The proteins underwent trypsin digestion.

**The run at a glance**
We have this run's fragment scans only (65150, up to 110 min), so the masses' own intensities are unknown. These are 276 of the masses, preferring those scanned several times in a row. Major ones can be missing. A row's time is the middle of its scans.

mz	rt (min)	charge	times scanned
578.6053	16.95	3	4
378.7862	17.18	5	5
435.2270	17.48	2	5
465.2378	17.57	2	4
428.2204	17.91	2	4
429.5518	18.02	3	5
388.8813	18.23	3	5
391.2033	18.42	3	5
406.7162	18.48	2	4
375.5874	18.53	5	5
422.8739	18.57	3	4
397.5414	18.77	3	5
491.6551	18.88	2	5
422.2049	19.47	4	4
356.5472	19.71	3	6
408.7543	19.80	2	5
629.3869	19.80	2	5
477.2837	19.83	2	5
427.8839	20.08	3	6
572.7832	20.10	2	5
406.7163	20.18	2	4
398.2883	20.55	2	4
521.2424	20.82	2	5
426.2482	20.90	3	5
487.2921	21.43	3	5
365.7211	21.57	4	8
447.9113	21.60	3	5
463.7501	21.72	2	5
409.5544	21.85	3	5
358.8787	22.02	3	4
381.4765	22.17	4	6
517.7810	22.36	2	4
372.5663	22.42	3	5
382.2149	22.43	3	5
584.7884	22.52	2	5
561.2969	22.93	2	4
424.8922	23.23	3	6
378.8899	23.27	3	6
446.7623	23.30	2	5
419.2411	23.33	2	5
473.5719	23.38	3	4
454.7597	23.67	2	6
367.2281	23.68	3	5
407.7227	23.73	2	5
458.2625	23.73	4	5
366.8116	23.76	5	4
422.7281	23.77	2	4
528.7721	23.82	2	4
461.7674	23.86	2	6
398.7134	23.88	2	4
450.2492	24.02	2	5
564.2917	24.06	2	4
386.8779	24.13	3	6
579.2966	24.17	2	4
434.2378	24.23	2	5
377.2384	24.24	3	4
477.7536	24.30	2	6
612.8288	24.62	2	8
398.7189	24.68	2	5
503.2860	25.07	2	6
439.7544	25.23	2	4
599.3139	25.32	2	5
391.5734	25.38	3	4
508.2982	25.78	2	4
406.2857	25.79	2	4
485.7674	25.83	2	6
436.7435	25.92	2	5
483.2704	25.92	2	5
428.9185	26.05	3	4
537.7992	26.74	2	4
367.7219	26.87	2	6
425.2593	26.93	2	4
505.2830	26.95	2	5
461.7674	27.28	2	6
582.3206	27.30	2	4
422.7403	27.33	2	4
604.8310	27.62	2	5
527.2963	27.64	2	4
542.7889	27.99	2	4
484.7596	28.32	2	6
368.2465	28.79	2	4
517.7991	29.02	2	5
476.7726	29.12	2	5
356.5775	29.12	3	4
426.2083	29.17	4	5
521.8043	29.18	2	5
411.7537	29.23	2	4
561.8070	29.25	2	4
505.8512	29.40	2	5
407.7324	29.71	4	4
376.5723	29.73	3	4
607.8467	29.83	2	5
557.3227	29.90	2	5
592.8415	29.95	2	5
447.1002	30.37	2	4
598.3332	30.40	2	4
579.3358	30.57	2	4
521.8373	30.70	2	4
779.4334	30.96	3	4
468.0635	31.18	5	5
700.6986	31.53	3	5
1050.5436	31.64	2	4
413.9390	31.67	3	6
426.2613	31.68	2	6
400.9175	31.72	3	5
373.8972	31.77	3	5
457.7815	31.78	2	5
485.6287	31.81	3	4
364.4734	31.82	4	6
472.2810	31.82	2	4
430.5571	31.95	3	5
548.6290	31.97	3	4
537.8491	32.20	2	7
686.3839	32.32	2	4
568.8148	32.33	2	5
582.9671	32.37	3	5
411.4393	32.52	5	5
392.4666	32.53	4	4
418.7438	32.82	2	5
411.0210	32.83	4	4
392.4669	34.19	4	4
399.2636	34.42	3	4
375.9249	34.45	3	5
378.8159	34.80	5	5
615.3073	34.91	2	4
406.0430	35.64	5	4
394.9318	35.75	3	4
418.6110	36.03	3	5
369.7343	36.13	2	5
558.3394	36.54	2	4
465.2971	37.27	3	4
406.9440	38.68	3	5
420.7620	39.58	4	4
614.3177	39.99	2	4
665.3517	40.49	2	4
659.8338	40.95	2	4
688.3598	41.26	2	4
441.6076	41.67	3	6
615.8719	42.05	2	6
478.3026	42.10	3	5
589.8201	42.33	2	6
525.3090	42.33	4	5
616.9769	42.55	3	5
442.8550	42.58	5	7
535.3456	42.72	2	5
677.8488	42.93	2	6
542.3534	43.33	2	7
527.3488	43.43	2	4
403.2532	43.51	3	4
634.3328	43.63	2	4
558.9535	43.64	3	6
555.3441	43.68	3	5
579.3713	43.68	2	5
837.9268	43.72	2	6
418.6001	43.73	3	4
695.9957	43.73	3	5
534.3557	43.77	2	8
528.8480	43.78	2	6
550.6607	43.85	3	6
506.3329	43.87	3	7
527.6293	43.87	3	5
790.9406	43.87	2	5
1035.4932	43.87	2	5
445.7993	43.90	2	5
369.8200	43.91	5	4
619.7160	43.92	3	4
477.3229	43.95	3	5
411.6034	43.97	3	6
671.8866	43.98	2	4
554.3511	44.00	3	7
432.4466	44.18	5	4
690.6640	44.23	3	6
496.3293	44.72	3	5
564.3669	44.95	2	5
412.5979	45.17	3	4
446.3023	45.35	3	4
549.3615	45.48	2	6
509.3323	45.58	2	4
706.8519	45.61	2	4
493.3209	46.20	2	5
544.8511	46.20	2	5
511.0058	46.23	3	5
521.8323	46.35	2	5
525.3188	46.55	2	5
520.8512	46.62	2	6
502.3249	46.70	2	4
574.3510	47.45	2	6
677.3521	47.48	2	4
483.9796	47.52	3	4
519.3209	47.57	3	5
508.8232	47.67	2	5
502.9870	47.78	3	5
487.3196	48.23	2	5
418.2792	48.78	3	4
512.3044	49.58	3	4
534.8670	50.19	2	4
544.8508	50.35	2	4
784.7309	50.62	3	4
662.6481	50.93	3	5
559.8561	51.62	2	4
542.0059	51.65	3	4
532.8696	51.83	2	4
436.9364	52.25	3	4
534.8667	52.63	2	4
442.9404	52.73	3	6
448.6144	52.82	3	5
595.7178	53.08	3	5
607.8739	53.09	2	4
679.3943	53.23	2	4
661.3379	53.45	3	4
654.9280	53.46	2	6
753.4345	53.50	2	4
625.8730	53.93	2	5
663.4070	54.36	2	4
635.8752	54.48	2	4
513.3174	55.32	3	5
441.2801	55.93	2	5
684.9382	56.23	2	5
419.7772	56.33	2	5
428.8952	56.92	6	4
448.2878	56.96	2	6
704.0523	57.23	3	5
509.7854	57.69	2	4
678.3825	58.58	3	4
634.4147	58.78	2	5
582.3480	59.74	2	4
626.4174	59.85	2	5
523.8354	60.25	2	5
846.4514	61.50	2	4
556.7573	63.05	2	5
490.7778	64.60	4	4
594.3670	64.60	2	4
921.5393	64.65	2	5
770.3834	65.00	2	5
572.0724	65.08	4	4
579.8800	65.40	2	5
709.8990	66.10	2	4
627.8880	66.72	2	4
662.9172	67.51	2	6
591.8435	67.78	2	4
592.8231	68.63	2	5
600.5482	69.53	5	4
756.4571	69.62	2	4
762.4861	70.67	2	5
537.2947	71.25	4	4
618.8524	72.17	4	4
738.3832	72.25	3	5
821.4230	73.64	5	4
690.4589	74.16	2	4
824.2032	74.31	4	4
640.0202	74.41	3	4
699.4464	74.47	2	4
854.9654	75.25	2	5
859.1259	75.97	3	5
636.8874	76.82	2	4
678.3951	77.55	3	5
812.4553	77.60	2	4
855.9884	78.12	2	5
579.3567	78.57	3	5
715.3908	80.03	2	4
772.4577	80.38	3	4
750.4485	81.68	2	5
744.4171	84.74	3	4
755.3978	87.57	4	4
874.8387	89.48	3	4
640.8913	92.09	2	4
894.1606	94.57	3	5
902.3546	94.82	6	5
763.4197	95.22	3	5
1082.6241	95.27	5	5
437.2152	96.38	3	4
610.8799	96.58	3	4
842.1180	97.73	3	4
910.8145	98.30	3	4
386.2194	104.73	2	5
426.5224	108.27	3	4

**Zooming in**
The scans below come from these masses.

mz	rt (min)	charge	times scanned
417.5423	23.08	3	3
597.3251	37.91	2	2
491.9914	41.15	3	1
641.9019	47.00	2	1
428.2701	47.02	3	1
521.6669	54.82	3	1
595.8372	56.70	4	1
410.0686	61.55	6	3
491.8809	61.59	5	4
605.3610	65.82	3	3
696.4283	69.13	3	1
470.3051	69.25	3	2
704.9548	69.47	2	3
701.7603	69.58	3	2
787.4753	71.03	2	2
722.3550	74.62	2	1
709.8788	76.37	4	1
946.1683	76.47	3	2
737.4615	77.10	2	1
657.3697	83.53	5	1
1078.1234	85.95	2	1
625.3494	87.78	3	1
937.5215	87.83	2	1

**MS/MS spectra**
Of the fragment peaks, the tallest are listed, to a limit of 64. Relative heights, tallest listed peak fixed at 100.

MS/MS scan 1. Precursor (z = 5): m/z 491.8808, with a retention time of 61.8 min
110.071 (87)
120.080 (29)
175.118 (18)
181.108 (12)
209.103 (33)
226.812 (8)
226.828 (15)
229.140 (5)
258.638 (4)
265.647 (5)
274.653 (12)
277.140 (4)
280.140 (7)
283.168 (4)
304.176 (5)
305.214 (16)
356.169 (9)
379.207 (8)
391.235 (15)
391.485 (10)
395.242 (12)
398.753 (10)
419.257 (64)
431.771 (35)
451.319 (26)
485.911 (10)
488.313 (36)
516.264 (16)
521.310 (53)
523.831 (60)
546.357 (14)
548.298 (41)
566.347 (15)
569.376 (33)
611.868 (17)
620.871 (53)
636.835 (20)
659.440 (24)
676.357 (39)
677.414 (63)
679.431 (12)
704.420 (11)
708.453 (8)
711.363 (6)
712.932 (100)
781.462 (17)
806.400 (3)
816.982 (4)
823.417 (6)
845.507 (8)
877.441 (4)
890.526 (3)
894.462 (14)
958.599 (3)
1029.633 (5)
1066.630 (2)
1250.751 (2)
Peptide call: [+304.2071]-NEQFAHALGHALHRPAILR
Confidence in the match: very high, 99%
Also possible: -
Explained peaks: 110.071 imm(H), 120.080 imm(F), 175.118 y1, 181.108 internal-AH-28, 209.103 internal-AH, 280.140 internal-AHA, 305.214 whole tag, 356.169 internal-FAH, 379.207 internal-HALG, 395.242 y10(3+), 419.257 b1, 431.771 y7(2+), 488.313 y8(2+), 516.264 b6(2+), 521.310 y14(3+), 523.831 y9(2+), 548.298 b2, 569.376 y5, 620.871 y11(2+), 636.835 b9(2+), 676.357 b3, 677.414 y12(2+), 704.420 y13-17(2+), 708.453 y6-17, 712.932 y13(2+), 781.462 y14(2+), 806.400 b4-17, 816.982 y15(2+), 823.417 b4, 845.507 y7-17, 877.441 b5-17, 894.462 b5, 958.599 y8-17, 1029.633 y9-17

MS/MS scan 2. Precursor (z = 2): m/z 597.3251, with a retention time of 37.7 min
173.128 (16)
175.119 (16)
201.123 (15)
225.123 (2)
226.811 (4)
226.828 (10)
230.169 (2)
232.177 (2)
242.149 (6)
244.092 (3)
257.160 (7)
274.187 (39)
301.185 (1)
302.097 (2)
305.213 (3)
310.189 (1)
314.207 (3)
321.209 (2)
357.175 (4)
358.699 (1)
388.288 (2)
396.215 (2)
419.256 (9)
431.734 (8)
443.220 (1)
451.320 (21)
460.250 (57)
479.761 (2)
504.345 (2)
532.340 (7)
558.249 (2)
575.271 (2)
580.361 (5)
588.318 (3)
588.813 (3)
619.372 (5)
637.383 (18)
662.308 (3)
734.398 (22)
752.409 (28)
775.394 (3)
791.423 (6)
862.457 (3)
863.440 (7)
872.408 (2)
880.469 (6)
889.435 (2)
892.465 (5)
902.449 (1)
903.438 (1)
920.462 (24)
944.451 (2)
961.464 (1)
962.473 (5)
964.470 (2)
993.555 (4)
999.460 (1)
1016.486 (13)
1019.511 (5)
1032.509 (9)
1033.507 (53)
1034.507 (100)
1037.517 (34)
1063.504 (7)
Peptide call: [+304.2071]-NLSDGEVR
Confidence in the match: very high, 99%
Also possible: -
Explained peaks: 175.119 y1, 257.160 y2-17, 274.187 y2, 302.097 internal-DGE, 305.213 whole tag, 419.256 b1, 443.220 y4-17, 460.250 y4, 504.345 a2, 532.340 b2, 558.249 y5-17, 575.271 y5, 588.318 parent-18(2+), 588.813 parent-17(2+), 619.372 b3, 662.308 y6, 734.398 b4, 775.394 y7, 791.423 b5, 892.465 a6, 902.449 b6-18, 903.438 b6-17, 920.462 b6

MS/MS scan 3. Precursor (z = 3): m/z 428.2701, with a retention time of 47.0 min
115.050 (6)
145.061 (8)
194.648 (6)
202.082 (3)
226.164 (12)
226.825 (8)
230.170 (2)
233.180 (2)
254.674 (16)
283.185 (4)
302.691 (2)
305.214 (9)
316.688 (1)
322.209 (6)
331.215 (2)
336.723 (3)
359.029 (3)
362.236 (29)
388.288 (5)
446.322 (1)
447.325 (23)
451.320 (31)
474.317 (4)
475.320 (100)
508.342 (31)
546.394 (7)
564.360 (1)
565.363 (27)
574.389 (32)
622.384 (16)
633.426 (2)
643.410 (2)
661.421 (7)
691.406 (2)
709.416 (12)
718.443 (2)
Peptide call: [+304.2071]-GLVSGGGK[+304.2071]
Confidence in the match: very high, 99%
Also possible: -
Explained peaks: 115.050 internal-GG, 145.061 internal-SG, 202.082 internal-SGG, 226.164 y1(2+), 254.674 y2(2+), 283.185 y3(2+), 305.214 whole tag, 362.236 b1, 447.325 a2, 451.320 y1, 475.320 b2, 508.342 y2, 546.394 a3, 565.363 y3, 574.389 b3, 622.384 y4, 633.426 a4, 643.410 b4-18, 661.421 b4, 691.406 y5-18, 709.416 y5, 718.443 b5

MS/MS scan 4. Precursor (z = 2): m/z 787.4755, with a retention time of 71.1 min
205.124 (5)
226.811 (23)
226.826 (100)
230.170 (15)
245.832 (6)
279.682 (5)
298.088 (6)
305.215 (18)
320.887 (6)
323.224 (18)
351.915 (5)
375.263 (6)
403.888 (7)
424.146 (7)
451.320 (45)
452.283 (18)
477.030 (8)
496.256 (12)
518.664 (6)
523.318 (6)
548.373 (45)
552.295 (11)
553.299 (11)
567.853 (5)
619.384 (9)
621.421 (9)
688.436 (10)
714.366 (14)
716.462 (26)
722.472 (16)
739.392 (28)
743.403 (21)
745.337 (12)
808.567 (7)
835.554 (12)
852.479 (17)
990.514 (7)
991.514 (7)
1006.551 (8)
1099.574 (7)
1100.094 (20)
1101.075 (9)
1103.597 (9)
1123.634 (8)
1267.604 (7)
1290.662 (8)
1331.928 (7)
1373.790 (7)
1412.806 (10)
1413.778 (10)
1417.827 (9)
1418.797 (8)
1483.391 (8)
Peptide call: [+304.2071]-FATDITAVK[+304.2071]
Confidence in the match: very high, 99%
Also possible: -
Explained peaks: 305.215 whole tag, 451.320 y1, 452.283 b1, 523.318 b2, 621.421 y3, 722.472 y4, 739.392 b4, 835.554 y5, 852.479 b5, 1006.551 b7-18, 1123.634 b8

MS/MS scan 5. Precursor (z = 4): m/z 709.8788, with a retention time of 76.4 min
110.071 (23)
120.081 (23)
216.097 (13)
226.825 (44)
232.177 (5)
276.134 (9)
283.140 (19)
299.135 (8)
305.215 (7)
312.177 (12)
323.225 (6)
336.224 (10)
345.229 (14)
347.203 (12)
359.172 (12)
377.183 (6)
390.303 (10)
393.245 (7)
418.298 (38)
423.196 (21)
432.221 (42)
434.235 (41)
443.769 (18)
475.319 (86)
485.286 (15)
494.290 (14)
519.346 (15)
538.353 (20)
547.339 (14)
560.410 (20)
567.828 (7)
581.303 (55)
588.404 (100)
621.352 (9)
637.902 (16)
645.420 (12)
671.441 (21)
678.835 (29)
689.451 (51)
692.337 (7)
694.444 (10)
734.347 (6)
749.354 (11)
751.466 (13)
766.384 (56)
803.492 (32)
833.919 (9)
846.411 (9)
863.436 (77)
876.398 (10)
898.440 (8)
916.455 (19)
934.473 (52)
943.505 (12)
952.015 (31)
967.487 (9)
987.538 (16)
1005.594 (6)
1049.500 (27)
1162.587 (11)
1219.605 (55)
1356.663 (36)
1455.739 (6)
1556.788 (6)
Peptide call: [+304.2071]-LGLTNTTFQTVHGLDAPGQFSTAR
Confidence in the match: very high, 99%
Also possible: -
Explained peaks: 110.071 imm(H), 120.081 imm(F), 216.097 internal-TN, 276.134 internal-FQ, 283.140 internal-PGQ, 305.215 whole tag, 347.203 y3, 359.172 internal-TFQ-18, 377.183 internal-TFQ, 390.303 a1, 418.298 b1, 423.196 internal-HGLD, 432.221 y8(2+), 434.235 y4, 475.319 b2, 560.410 a3, 581.303 y5, 588.404 b3, 671.441 b4-18, 678.835 y13(2+), 689.451 b4, 692.337 y6-17, 749.354 y7-17, 766.384 y7, 803.492 b5, 833.919 y16-18(2+), 846.411 y8-17, 863.436 y8, 916.455 y17(2+), 934.473 y9, 943.505 b15-17(2+), 952.015 b15(2+), 987.538 b16(2+), 1005.594 b7, 1049.500 y10, 1162.587 y11, 1219.605 y12, 1356.663 y13, 1455.739 y14, 1556.788 y15

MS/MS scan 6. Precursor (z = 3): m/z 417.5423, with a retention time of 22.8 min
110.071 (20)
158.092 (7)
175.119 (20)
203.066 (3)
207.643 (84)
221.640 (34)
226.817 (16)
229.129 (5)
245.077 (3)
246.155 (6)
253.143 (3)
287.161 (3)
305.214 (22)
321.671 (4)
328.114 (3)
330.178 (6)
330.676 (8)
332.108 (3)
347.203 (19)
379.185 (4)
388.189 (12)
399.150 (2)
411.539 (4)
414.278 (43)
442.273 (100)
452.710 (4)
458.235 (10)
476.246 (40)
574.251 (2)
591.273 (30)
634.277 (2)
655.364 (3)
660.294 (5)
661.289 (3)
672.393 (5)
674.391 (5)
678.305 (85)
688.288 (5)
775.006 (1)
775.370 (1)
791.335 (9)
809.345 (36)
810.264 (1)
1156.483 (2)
Peptide call: [+304.2071]-HMSDETAR
Confidence in the match: very high, 99%
Also possible: -
Explained peaks: 110.071 imm(H), 158.092 y1-17, 175.119 y1, 203.066 internal-SD, 221.640 b1(2+), 229.129 y2-17, 245.077 internal-DE, 246.155 y2, 287.161 b2(2+), 305.214 whole tag, 321.671 b3-18(2+), 330.178 y3-17, 330.676 b3(2+), 332.108 internal-SDE, 347.203 y3, 379.185 b4-18(2+), 388.189 b4(2+), 411.539 parent-18(3+), 414.278 a1, 442.273 b1, 452.710 b5(2+), 458.235 y4-18, 476.246 y4, 574.251 y5-17, 591.273 y5, 660.294 y6-18, 678.305 y6, 775.370 b4, 791.335 y7-18, 809.345 y7

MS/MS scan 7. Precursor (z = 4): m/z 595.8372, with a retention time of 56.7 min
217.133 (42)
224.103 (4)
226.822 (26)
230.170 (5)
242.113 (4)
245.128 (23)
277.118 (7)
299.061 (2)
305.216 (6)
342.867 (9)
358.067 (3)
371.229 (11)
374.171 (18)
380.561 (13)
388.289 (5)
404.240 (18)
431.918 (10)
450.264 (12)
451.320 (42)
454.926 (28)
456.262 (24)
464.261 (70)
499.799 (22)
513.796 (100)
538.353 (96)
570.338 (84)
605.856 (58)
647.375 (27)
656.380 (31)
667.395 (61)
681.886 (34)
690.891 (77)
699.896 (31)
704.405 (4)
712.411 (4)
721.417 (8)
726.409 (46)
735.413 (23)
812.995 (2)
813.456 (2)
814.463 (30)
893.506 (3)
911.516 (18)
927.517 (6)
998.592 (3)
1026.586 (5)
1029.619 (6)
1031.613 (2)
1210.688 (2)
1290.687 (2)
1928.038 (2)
Peptide call: [+304.2071]-RPMTHVIATSAPFESK[+304.2071]
Confidence in the match: very high, 99%
Also possible: -
Explained peaks: 217.133 internal-PF-28, 245.128 internal-PF, 277.118 internal-FE, 305.216 whole tag, 342.867 b6(3+), 374.171 internal-PFE, 380.561 b7(3+), 404.240 b8(3+), 451.320 y1, 456.262 y5(2+), 464.261 b5(2+), 513.796 b6(2+), 538.353 y2, 570.338 b7(2+), 605.856 b8(2+), 647.375 b9-18(2+), 656.380 b9(2+), 667.395 y3, 690.891 b10-18(2+), 699.896 b10(2+), 726.409 b11-18(2+), 735.413 b11(2+), 814.463 y4, 893.506 y5-18, 911.516 y5, 927.517 b5, 998.592 a6, 1026.586 b6

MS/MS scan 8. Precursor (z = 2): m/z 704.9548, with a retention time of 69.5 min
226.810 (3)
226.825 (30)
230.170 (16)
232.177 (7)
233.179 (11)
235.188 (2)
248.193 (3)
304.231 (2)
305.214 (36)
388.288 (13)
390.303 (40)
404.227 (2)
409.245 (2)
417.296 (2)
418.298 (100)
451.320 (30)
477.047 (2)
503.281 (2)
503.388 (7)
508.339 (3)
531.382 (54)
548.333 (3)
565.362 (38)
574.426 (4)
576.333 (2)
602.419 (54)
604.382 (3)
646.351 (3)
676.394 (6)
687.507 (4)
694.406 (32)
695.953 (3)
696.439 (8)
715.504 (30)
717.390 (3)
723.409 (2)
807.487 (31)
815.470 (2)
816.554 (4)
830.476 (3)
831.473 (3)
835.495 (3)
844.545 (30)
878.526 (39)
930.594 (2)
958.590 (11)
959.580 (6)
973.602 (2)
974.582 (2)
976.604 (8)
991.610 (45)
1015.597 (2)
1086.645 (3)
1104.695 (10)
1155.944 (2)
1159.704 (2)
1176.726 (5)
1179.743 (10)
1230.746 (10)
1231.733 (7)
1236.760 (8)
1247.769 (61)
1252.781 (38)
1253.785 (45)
Peptide call: [+304.2071]-IIALENK[+304.2071]
Confidence in the match: very high, 98%
Also possible: -
Explained peaks: 305.214 whole tag, 390.303 a1, 418.298 b1, 451.320 y1, 503.388 a2, 531.382 b2, 548.333 y2-17, 565.362 y2, 574.426 a3, 602.419 b3, 676.394 y3-18, 687.507 a4, 694.406 y3, 695.953 parent-18(2+), 696.439 parent-17(2+), 715.504 b4, 807.487 y4, 816.554 a5, 844.545 b5, 878.526 y5, 930.594 a6, 958.590 b6, 973.602 y6-18, 974.582 y6-17, 991.610 y6

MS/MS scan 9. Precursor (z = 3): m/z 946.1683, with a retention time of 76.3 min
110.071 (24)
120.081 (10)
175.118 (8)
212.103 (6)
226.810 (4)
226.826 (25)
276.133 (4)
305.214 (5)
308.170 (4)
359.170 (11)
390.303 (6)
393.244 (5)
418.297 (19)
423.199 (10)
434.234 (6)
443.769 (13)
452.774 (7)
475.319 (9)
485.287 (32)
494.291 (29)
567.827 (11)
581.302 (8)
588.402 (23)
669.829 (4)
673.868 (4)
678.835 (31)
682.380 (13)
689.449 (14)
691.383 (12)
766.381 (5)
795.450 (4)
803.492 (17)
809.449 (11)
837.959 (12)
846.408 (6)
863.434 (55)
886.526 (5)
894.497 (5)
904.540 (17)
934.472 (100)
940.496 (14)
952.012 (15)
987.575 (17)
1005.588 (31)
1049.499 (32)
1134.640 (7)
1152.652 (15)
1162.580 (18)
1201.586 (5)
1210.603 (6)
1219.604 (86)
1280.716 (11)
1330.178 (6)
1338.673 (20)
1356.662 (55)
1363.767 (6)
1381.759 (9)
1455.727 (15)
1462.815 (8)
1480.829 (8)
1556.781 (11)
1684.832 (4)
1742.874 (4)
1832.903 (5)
The same neutral mass as scan 5, at another charge and at about the same time. The peaks in common include scan 5's y9, y10, y11, y12, y13, y13(2+), y14 and y15.
Peptide call: [+304.2071]-LGLTNTTFQTVHGLDAPGQFSTAR
Confidence in the match: very high, 99%
Also possible: -
Explained peaks: 110.071 imm(H), 120.081 imm(F), 175.118 y1, 276.133 internal-FQ, 305.214 whole tag, 308.170 internal-HGL, 390.303 a1, 418.297 b1, 423.199 internal-HGLD, 434.234 y4, 475.319 b2, 581.302 y5, 588.402 b3, 669.829 y13-18(2+), 678.835 y13(2+), 689.449 b4, 766.381 y7, 803.492 b5, 809.449 b12(2+), 837.959 b13(2+), 846.408 y8-17, 863.434 y8, 886.526 b6-18, 894.497 b14(2+), 904.540 b6, 934.472 y9, 940.496 parent-17(3+), 952.012 b15(2+), 987.575 b7-18, 1005.588 b7, 1049.499 y10, 1134.640 b8-18, 1152.652 b8, 1162.580 y11, 1201.586 y12-18, 1219.604 y12, 1280.716 b9, 1356.662 y13, 1381.759 b10, 1455.727 y14, 1462.815 b11-18, 1480.829 b11, 1556.781 y15, 1684.832 y16

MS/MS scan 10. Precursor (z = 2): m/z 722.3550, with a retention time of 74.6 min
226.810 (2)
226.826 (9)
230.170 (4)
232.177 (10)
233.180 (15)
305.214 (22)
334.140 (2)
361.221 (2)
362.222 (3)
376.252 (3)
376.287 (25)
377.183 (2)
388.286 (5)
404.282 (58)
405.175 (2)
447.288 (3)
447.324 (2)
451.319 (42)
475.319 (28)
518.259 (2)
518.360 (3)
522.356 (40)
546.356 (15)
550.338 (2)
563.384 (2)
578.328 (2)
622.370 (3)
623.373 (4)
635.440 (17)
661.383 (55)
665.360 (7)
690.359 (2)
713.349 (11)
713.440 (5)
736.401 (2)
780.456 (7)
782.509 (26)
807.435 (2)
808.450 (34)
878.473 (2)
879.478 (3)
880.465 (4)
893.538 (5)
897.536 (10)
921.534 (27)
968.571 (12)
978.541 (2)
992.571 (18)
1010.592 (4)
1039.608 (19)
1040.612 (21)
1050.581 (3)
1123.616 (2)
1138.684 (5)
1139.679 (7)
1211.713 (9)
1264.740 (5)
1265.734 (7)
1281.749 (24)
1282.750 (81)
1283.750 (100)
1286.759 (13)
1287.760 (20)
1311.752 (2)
Peptide call: no reliable match
Some peaks fit a peptide that may have been co-isolated: [+304.2071]-VAADFLAK[+304.2071]/2 at m/z 721.95, with 451.319 y1, 475.319 b2, 522.356 y2, 546.356 b3, 635.440 y3, 661.383 b4, 782.509 y4, 808.450 b5, 897.536 y5, 921.534 b6, 968.571 y6, 992.571 b7, 1039.608 y7

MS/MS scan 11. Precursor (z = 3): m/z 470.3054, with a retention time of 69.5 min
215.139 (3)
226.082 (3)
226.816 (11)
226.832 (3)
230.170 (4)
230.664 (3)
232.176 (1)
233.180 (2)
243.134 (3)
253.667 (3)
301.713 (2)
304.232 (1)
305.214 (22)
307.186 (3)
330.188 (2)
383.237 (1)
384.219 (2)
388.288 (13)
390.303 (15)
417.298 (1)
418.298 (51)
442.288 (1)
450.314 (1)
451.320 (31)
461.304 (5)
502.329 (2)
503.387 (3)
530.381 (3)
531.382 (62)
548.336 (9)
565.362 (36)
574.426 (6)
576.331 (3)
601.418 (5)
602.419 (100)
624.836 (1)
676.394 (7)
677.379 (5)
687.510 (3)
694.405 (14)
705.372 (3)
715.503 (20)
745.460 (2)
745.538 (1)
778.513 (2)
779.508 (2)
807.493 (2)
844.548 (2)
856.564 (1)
Same neutral mass as scan 8, at another charge and at about the same time. Shared peaks include scan 8's b2, b3, b4, b5, y1, y2, y3 and y4.
Peptide call: [+304.2071]-IIALENK[+304.2071]
Confidence in the match: very high, 98%
Also possible: -
Explained peaks: 215.139 internal-LE-28, 243.134 internal-LE, 305.214 whole tag, 390.303 a1, 418.298 b1, 451.320 y1, 503.387 a2, 531.382 b2, 548.336 y2-17, 565.362 y2, 574.426 a3, 602.419 b3, 676.394 y3-18, 677.379 y3-17, 687.510 a4, 694.405 y3, 715.503 b4, 807.493 y4, 844.548 b5

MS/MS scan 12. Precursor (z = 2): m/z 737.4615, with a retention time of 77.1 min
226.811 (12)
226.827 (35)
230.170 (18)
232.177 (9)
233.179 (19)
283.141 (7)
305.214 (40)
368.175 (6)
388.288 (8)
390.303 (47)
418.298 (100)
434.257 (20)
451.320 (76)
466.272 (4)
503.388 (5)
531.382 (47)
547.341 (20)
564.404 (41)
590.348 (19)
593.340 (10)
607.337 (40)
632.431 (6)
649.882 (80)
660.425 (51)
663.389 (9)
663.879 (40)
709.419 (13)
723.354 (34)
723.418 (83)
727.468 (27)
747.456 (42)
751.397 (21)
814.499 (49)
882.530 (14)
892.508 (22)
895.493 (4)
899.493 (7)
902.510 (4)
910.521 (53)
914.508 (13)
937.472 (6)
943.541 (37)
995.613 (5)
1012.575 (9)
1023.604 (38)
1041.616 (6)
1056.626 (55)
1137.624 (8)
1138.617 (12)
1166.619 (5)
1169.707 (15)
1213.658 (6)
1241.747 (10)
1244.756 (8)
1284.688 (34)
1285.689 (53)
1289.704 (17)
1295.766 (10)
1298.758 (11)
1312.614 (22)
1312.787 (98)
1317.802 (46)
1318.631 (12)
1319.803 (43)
Peptide call: [+304.2071]-IIESYLK[+304.2071]
Confidence in the match: very high, 99%
Also possible: -
Explained peaks: 305.214 whole tag, 390.303 a1, 418.298 b1, 451.320 y1, 503.388 a2, 531.382 b2, 564.404 y2, 632.431 a3, 660.425 b3, 727.468 y3, 747.456 b4, 814.499 y4, 882.530 a5, 892.508 b5-18, 910.521 b5, 943.541 y5, 995.613 a6, 1023.604 b6, 1056.626 y6

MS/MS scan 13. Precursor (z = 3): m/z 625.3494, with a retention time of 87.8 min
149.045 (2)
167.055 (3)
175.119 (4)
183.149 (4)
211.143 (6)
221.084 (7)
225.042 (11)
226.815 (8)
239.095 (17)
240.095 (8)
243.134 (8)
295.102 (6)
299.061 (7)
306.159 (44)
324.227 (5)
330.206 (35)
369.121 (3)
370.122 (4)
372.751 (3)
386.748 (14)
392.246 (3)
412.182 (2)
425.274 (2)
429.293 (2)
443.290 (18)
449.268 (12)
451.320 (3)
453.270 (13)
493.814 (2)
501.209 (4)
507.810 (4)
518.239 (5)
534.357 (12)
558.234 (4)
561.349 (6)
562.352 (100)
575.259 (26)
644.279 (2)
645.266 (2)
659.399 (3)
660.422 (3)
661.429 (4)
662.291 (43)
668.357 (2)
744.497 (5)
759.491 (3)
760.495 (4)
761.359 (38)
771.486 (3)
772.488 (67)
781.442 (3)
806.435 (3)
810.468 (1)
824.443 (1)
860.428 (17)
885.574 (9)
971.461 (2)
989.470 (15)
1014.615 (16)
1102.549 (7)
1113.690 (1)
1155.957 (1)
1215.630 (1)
Peptide call: [+304.2071]-SGIPLLEVVSGPDMR
Confidence in the match: very high, 99%
Also possible: -
Explained peaks: 175.119 y1, 183.149 internal-IP-28, 211.143 internal-IP, 243.134 internal-LE, 306.159 y2, 324.227 internal-IPL, 392.246 b1, 449.268 b2, 453.270 internal-PLLE, 501.209 y4-17, 518.239 y4, 534.357 a3, 558.234 y5-17, 562.352 b3, 575.259 y5, 644.279 y6-18, 645.266 y6-17, 659.399 b4, 662.291 y6, 744.497 a5, 761.359 y7, 772.488 b5, 860.428 y8, 885.574 b6, 971.461 y9-18, 989.470 y9, 1014.615 b7, 1102.549 y10, 1113.690 b8, 1215.630 y11

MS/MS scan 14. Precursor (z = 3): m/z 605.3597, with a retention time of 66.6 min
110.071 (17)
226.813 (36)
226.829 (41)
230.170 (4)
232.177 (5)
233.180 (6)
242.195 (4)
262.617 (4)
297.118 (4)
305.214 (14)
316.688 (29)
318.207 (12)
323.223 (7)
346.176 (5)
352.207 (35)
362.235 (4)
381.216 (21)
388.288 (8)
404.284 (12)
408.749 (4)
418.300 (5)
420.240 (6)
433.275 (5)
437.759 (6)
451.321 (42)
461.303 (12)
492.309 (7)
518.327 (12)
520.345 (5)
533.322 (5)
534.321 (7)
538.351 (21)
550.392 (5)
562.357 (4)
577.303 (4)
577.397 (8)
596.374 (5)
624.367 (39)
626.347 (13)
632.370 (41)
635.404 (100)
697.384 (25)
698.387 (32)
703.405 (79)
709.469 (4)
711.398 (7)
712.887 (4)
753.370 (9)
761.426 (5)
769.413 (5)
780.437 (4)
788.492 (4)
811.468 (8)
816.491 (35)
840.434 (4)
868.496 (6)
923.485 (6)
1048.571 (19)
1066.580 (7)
Peptide call: [+304.2071]-VNNAIYSIPSK[+304.2071]
Confidence in the match: very high, 99%
Also possible: -
Explained peaks: 305.214 whole tag, 318.207 y3(2+), 404.284 b1, 451.321 y1, 518.327 b2, 520.345 y2-18, 538.351 y2, 632.370 b3, 635.404 y3, 697.384 y10-17(2+), 703.405 b4, 788.492 a5, 816.491 b5, 1048.571 b7-18, 1066.580 b7

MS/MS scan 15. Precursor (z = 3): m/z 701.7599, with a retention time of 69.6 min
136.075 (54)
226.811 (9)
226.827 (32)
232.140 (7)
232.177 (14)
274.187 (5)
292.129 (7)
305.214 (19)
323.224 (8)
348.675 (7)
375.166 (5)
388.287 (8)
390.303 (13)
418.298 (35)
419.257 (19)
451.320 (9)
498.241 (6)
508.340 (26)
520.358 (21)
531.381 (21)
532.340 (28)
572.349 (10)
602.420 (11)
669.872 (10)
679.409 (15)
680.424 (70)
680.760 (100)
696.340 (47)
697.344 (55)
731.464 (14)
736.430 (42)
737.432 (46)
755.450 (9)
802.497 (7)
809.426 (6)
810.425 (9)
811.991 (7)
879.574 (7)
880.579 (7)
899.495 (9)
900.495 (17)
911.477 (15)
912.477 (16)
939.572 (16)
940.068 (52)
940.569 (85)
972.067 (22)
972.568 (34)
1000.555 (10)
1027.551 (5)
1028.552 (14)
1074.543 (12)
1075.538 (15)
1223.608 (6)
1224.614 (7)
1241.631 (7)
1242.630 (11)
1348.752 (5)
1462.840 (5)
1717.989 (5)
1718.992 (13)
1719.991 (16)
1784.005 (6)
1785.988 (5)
Peptide call: [+304.2071]-LIAEAM[+15.9949]DK[+304.2071]VGK[+304.2071]
Confidence in the match: high, 90%
Also possible: -
Explained peaks: 305.214 whole tag, 390.303 a1, 418.298 b1, 451.320 y1, 508.340 y2, 520.358 y4(2+), 531.381 b2, 602.420 b3, 680.424 parent-64(3+), 680.760 parent-64(3+) iso1, 731.464 b4, 802.497 b5, 1000.555 b7-64

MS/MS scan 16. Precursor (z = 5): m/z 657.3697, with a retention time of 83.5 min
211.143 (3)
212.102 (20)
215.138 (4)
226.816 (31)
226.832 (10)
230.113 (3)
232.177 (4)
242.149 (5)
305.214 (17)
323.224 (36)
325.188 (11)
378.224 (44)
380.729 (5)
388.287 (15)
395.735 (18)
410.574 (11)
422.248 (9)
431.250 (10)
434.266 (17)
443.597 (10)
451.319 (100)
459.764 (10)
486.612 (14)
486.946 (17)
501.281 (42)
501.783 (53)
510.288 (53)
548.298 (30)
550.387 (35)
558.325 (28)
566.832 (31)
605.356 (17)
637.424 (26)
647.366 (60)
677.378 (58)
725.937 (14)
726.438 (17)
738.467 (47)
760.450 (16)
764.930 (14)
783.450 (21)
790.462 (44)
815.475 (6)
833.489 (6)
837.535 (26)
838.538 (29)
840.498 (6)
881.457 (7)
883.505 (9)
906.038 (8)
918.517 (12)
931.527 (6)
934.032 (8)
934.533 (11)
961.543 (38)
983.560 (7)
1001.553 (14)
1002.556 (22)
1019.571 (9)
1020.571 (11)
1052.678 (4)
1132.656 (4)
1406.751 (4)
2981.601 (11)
Peptide call: [+304.2071]-NSRQQTILQMVIDQGQVSVTDLAK[+304.2071] at M+2
Confidence in the match: low, 60%
Also possible: -
Explained peaks: 395.735 b4(2+), 459.764 b5(2+), 501.281 b6-18(2+), 501.783 b6-18(2+) iso1, 510.288 b6(2+), 566.832 b7(2+), 790.462 b4, 918.517 b5, 1001.553 b6-18, 1002.556 b6-18 iso1, 1019.571 b6, 1020.571 b6 iso1, 1132.656 b7

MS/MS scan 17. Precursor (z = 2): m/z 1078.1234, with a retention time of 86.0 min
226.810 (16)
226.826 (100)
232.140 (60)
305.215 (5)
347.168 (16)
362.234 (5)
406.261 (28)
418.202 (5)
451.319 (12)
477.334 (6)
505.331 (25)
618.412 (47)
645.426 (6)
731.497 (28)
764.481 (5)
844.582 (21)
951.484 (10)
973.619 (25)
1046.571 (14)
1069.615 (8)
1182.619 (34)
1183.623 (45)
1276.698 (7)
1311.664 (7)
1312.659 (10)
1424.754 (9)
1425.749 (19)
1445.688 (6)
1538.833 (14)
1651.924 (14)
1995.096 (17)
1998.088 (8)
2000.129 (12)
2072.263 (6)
Peptide call: [+304.2071]-TVLILEPGALVNNVAN[+0.9840]GR
Confidence in the match: very high, 99%
Also possible: -
Explained peaks: 232.140 y2, 305.215 whole tag, 347.168 y3, 406.261 b1, 418.202 y4, 477.334 a2, 505.331 b2, 618.412 b3, 731.497 b4, 844.582 b5, 973.619 b6, 1069.615 parent-17(2+), 1182.619 y12, 1183.623 y12 iso1, 1311.664 y13, 1312.659 y13 iso1, 1424.754 y14

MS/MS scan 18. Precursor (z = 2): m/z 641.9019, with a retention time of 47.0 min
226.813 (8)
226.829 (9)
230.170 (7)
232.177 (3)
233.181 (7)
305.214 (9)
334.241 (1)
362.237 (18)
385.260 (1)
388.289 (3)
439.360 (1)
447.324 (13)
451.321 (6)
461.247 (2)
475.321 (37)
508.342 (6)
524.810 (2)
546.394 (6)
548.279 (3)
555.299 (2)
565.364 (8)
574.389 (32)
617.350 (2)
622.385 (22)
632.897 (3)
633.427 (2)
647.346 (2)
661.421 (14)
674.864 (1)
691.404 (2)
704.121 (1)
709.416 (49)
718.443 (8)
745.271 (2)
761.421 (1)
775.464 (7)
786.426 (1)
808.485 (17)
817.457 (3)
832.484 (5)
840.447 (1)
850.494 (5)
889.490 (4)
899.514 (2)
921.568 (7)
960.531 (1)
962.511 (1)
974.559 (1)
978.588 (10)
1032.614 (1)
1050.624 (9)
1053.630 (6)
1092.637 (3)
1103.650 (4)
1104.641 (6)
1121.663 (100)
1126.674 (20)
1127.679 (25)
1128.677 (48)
Same neutral mass as scan 3, at another charge and at about the same time. Recurring here: scan 3's b3, b4, b5, y1, y2, y3, y4 and y5.
Peptide call: [+304.2071]-GLVSGGGK[+304.2071]
Confidence in the match: very high, 99%
Also possible: -
Explained peaks: 305.214 whole tag, 334.241 a1, 362.237 b1, 447.324 a2, 451.321 y1, 475.321 b2, 508.342 y2, 546.394 a3, 565.364 y3, 574.389 b3, 622.385 y4, 632.897 parent-18(2+), 633.427 a4, 661.421 b4, 691.404 y5-18, 709.416 y5, 718.443 b5, 775.464 b6, 808.485 y6, 832.484 b7, 921.568 y7

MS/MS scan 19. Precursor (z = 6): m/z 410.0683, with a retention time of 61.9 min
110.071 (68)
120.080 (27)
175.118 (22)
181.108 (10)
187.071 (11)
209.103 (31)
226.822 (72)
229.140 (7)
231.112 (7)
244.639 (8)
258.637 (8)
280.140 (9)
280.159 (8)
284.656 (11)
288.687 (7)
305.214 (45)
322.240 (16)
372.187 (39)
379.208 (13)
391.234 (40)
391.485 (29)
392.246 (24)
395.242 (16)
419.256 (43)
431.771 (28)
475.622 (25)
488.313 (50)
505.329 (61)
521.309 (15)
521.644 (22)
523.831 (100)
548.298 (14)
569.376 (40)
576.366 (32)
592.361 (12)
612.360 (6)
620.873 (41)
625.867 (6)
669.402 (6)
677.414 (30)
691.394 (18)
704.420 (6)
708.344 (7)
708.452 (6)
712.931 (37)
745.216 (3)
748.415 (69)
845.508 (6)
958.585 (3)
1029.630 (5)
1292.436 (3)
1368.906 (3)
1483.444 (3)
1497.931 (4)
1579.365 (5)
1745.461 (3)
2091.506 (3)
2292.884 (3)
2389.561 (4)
Same neutral mass as scan 1, in a different charge state and at about the same time. The peaks in common include that scan's y7(2+), y8(2+), y9(2+), y10(3+), y11(2+), y12(2+), y13(2+) and y14(3+).
Peptide call: [+304.2071]-NEQFAHALGHALHRPAILR
Confidence in the match: very high, 99%
Also possible: -
Explained peaks: 110.071 imm(H), 120.080 imm(F), 175.118 y1, 181.108 internal-AH-28, 209.103 internal-AH, 280.140 internal-AHA, 305.214 whole tag, 379.208 internal-HALG, 395.242 y10(3+), 419.256 b1, 431.771 y7(2+), 475.622 y13(3+), 488.313 y8(2+), 521.309 y14(3+), 521.644 y14(3+) iso1, 523.831 y9(2+), 548.298 b2, 569.376 y5, 592.361 y10(2+), 612.360 y11-17(2+), 620.873 y11(2+), 677.414 y12(2+), 704.420 y13-17(2+), 708.452 y6-17, 712.931 y13(2+), 845.508 y7-17, 958.585 y8-17, 1029.630 y9-17

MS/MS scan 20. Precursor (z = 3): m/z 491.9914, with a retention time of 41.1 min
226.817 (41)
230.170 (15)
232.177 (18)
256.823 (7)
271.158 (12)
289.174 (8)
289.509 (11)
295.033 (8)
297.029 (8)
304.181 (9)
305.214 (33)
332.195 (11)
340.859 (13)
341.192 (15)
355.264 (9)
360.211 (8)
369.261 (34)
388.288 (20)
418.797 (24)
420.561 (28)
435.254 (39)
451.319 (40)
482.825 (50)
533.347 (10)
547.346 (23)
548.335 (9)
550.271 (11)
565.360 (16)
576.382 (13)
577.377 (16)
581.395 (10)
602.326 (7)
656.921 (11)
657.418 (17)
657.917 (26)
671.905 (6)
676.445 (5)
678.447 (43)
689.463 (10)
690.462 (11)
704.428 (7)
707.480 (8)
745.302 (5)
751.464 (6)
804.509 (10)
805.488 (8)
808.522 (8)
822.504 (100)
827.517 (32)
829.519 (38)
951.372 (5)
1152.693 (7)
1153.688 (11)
Peptide call: no confident match

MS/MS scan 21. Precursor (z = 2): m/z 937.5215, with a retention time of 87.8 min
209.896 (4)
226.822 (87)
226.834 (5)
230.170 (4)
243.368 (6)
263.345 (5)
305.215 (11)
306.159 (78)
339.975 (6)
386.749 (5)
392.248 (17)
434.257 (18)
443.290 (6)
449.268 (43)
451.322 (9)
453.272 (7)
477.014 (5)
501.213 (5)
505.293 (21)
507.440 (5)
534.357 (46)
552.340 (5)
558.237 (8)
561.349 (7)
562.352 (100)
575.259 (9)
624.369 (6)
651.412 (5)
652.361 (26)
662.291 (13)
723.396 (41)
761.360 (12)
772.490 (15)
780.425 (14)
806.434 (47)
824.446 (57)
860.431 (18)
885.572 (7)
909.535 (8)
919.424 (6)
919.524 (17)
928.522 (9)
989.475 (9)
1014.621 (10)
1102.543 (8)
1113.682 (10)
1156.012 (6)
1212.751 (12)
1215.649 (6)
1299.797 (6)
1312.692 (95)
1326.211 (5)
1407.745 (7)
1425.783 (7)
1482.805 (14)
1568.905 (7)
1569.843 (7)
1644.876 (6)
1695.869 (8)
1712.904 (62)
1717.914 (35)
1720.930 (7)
Same neutral mass as scan 13, in a different charge state and at about the same time. Recurring here: that scan's y2, y5, y6, y7, y8, y9, y10 and y11.
Peptide call: [+304.2071]-SGIPLLEVVSGPDMR
Confidence in the match: very high, 99%
Also possible: -
Explained peaks: 305.215 whole tag, 306.159 y2, 392.248 b1, 449.268 b2, 453.272 internal-PLLE, 501.213 y4-17, 534.357 a3, 552.340 internal-PLLEV, 558.237 y5-17, 562.352 b3, 575.259 y5, 662.291 y6, 761.360 y7, 772.490 b5, 860.431 y8, 885.572 b6, 928.522 parent-18(2+), 989.475 y9, 1014.621 b7, 1102.543 y10, 1113.682 b8, 1212.751 b9, 1215.649 y11, 1299.797 b10, 1312.692 y12, 1407.745 y13-18, 1425.783 y13, 1482.805 y14, 1568.905 b13

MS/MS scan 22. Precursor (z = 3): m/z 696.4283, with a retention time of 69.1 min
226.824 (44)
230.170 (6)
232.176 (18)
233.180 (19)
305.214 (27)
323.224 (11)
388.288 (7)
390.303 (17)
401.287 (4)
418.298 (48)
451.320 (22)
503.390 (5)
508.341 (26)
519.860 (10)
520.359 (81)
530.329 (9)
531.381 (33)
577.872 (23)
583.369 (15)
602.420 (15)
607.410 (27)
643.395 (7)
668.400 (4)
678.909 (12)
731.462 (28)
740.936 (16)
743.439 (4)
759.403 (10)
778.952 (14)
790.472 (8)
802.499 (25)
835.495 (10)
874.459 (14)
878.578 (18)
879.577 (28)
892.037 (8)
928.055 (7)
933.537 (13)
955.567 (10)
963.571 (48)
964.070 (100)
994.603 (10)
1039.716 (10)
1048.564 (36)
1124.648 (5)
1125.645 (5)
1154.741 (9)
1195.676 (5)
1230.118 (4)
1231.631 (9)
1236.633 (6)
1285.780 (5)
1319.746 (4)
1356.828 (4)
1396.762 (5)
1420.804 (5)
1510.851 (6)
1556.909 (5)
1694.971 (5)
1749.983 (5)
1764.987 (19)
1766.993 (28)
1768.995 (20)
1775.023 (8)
Compared with scan 15, the neutral mass is about 15.99 Da lighter. Recurring here: that scan's b1, b2, b3, b4, b5, y1, y2 and y4(2+).
Peptide call: [+304.2071]-LIAEAMDK[+304.2071]VGK[+304.2071]
Confidence in the match: very high, 99%
Also possible: -
Explained peaks: 305.214 whole tag, 390.303 a1, 418.298 b1, 451.320 y1, 503.390 a2, 508.341 y2, 520.359 y4(2+), 531.381 b2, 577.872 y5(2+), 602.420 b3, 607.410 y3, 643.395 y6(2+), 678.909 y7(2+), 731.462 b4, 740.936 b8(2+), 743.439 y8(2+), 778.952 y9(2+), 790.472 b9(2+), 802.499 b5, 835.495 y10(2+), 933.537 b6, 1039.716 y4, 1048.564 b7, 1154.741 y5, 1285.780 y6, 1356.828 y7, 1556.909 y9

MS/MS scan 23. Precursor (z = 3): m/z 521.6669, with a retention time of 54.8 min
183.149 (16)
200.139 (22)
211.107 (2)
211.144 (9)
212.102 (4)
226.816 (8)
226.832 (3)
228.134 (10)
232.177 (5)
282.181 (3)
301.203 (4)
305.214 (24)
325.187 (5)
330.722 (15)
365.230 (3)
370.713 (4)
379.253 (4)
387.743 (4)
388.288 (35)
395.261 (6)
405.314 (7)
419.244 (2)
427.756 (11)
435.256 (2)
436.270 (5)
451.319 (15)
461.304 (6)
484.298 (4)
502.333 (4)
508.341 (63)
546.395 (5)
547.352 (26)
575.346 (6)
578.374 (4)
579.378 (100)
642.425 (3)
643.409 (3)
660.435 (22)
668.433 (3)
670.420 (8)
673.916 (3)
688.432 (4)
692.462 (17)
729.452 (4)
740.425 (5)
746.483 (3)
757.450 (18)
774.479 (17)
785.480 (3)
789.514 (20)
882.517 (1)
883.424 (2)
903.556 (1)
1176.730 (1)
Peptide call: NLK[+304.2071]NPLAGK[+304.2071]
Confidence in the match: very high, 99%
Also possible: -
Explained peaks: 183.149 internal-PL-28, 200.139 a2, 211.107 b2-17, 211.144 internal-PL, 212.102 internal-NP, 228.134 b2, 282.181 internal-PLA, 305.214 whole tag, 325.187 internal-NPL, 330.722 b3(2+), 387.743 b4(2+), 395.261 y5(2+), 427.756 b5-17(2+), 436.270 b5(2+), 451.319 y1, 484.298 b6-17(2+), 508.341 y2, 546.395 internal-LK[+304.2071], 547.352 internal-K[+304.2071]N, 579.378 y3, 642.425 b3-18, 643.409 b3-17, 660.435 b3, 668.433 y7(2+), 692.462 y4, 746.483 a4, 757.450 b4-17, 774.479 b4, 789.514 y5, 903.556 y6

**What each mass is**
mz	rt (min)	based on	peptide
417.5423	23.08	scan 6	[+304.2071]-HMSDETAR
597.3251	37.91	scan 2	[+304.2071]-NLSDGEVR
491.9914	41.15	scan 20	unknown
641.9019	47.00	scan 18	[+304.2071]-GLVSGGGK[+304.2071]
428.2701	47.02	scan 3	[+304.2071]-GLVSGGGK[+304.2071]
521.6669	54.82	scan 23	NLK[+304.2071]NPLAGK[+304.2071]
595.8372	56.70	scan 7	[+304.2071]-RPMTHVIATSAPFESK[+304.2071]
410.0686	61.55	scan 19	[+304.2071]-NEQFAHALGHALHRPAILR
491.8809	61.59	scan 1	[+304.2071]-NEQFAHALGHALHRPAILR
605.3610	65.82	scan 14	[+304.2071]-VNNAIYSIPSK[+304.2071]
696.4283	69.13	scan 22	[+304.2071]-LIAEAMDK[+304.2071]VGK[+304.2071]
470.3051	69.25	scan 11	[+304.2071]-IIALENK[+304.2071]
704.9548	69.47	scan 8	[+304.2071]-IIALENK[+304.2071]
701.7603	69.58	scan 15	[+304.2071]-LIAEAM[+15.9949]DK[+304.2071]VGK[+304.2071]
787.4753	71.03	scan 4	[+304.2071]-FATDITAVK[+304.2071]
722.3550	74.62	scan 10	unknown
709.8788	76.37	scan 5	[+304.2071]-LGLTNTTFQTVHGLDAPGQFSTAR
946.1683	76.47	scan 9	[+304.2071]-LGLTNTTFQTVHGLDAPGQFSTAR
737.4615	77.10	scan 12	[+304.2071]-IIESYLK[+304.2071]
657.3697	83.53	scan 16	[+304.2071]-NSRQQTILQMVIDQGQVSVTDLAK[+304.2071] at M+2 (uncertain)
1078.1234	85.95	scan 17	[+304.2071]-TVLILEPGALVNNVAN[+0.9840]GR
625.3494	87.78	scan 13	[+304.2071]-SGIPLLEVVSGPDMR
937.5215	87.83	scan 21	[+304.2071]-SGIPLLEVVSGPDMR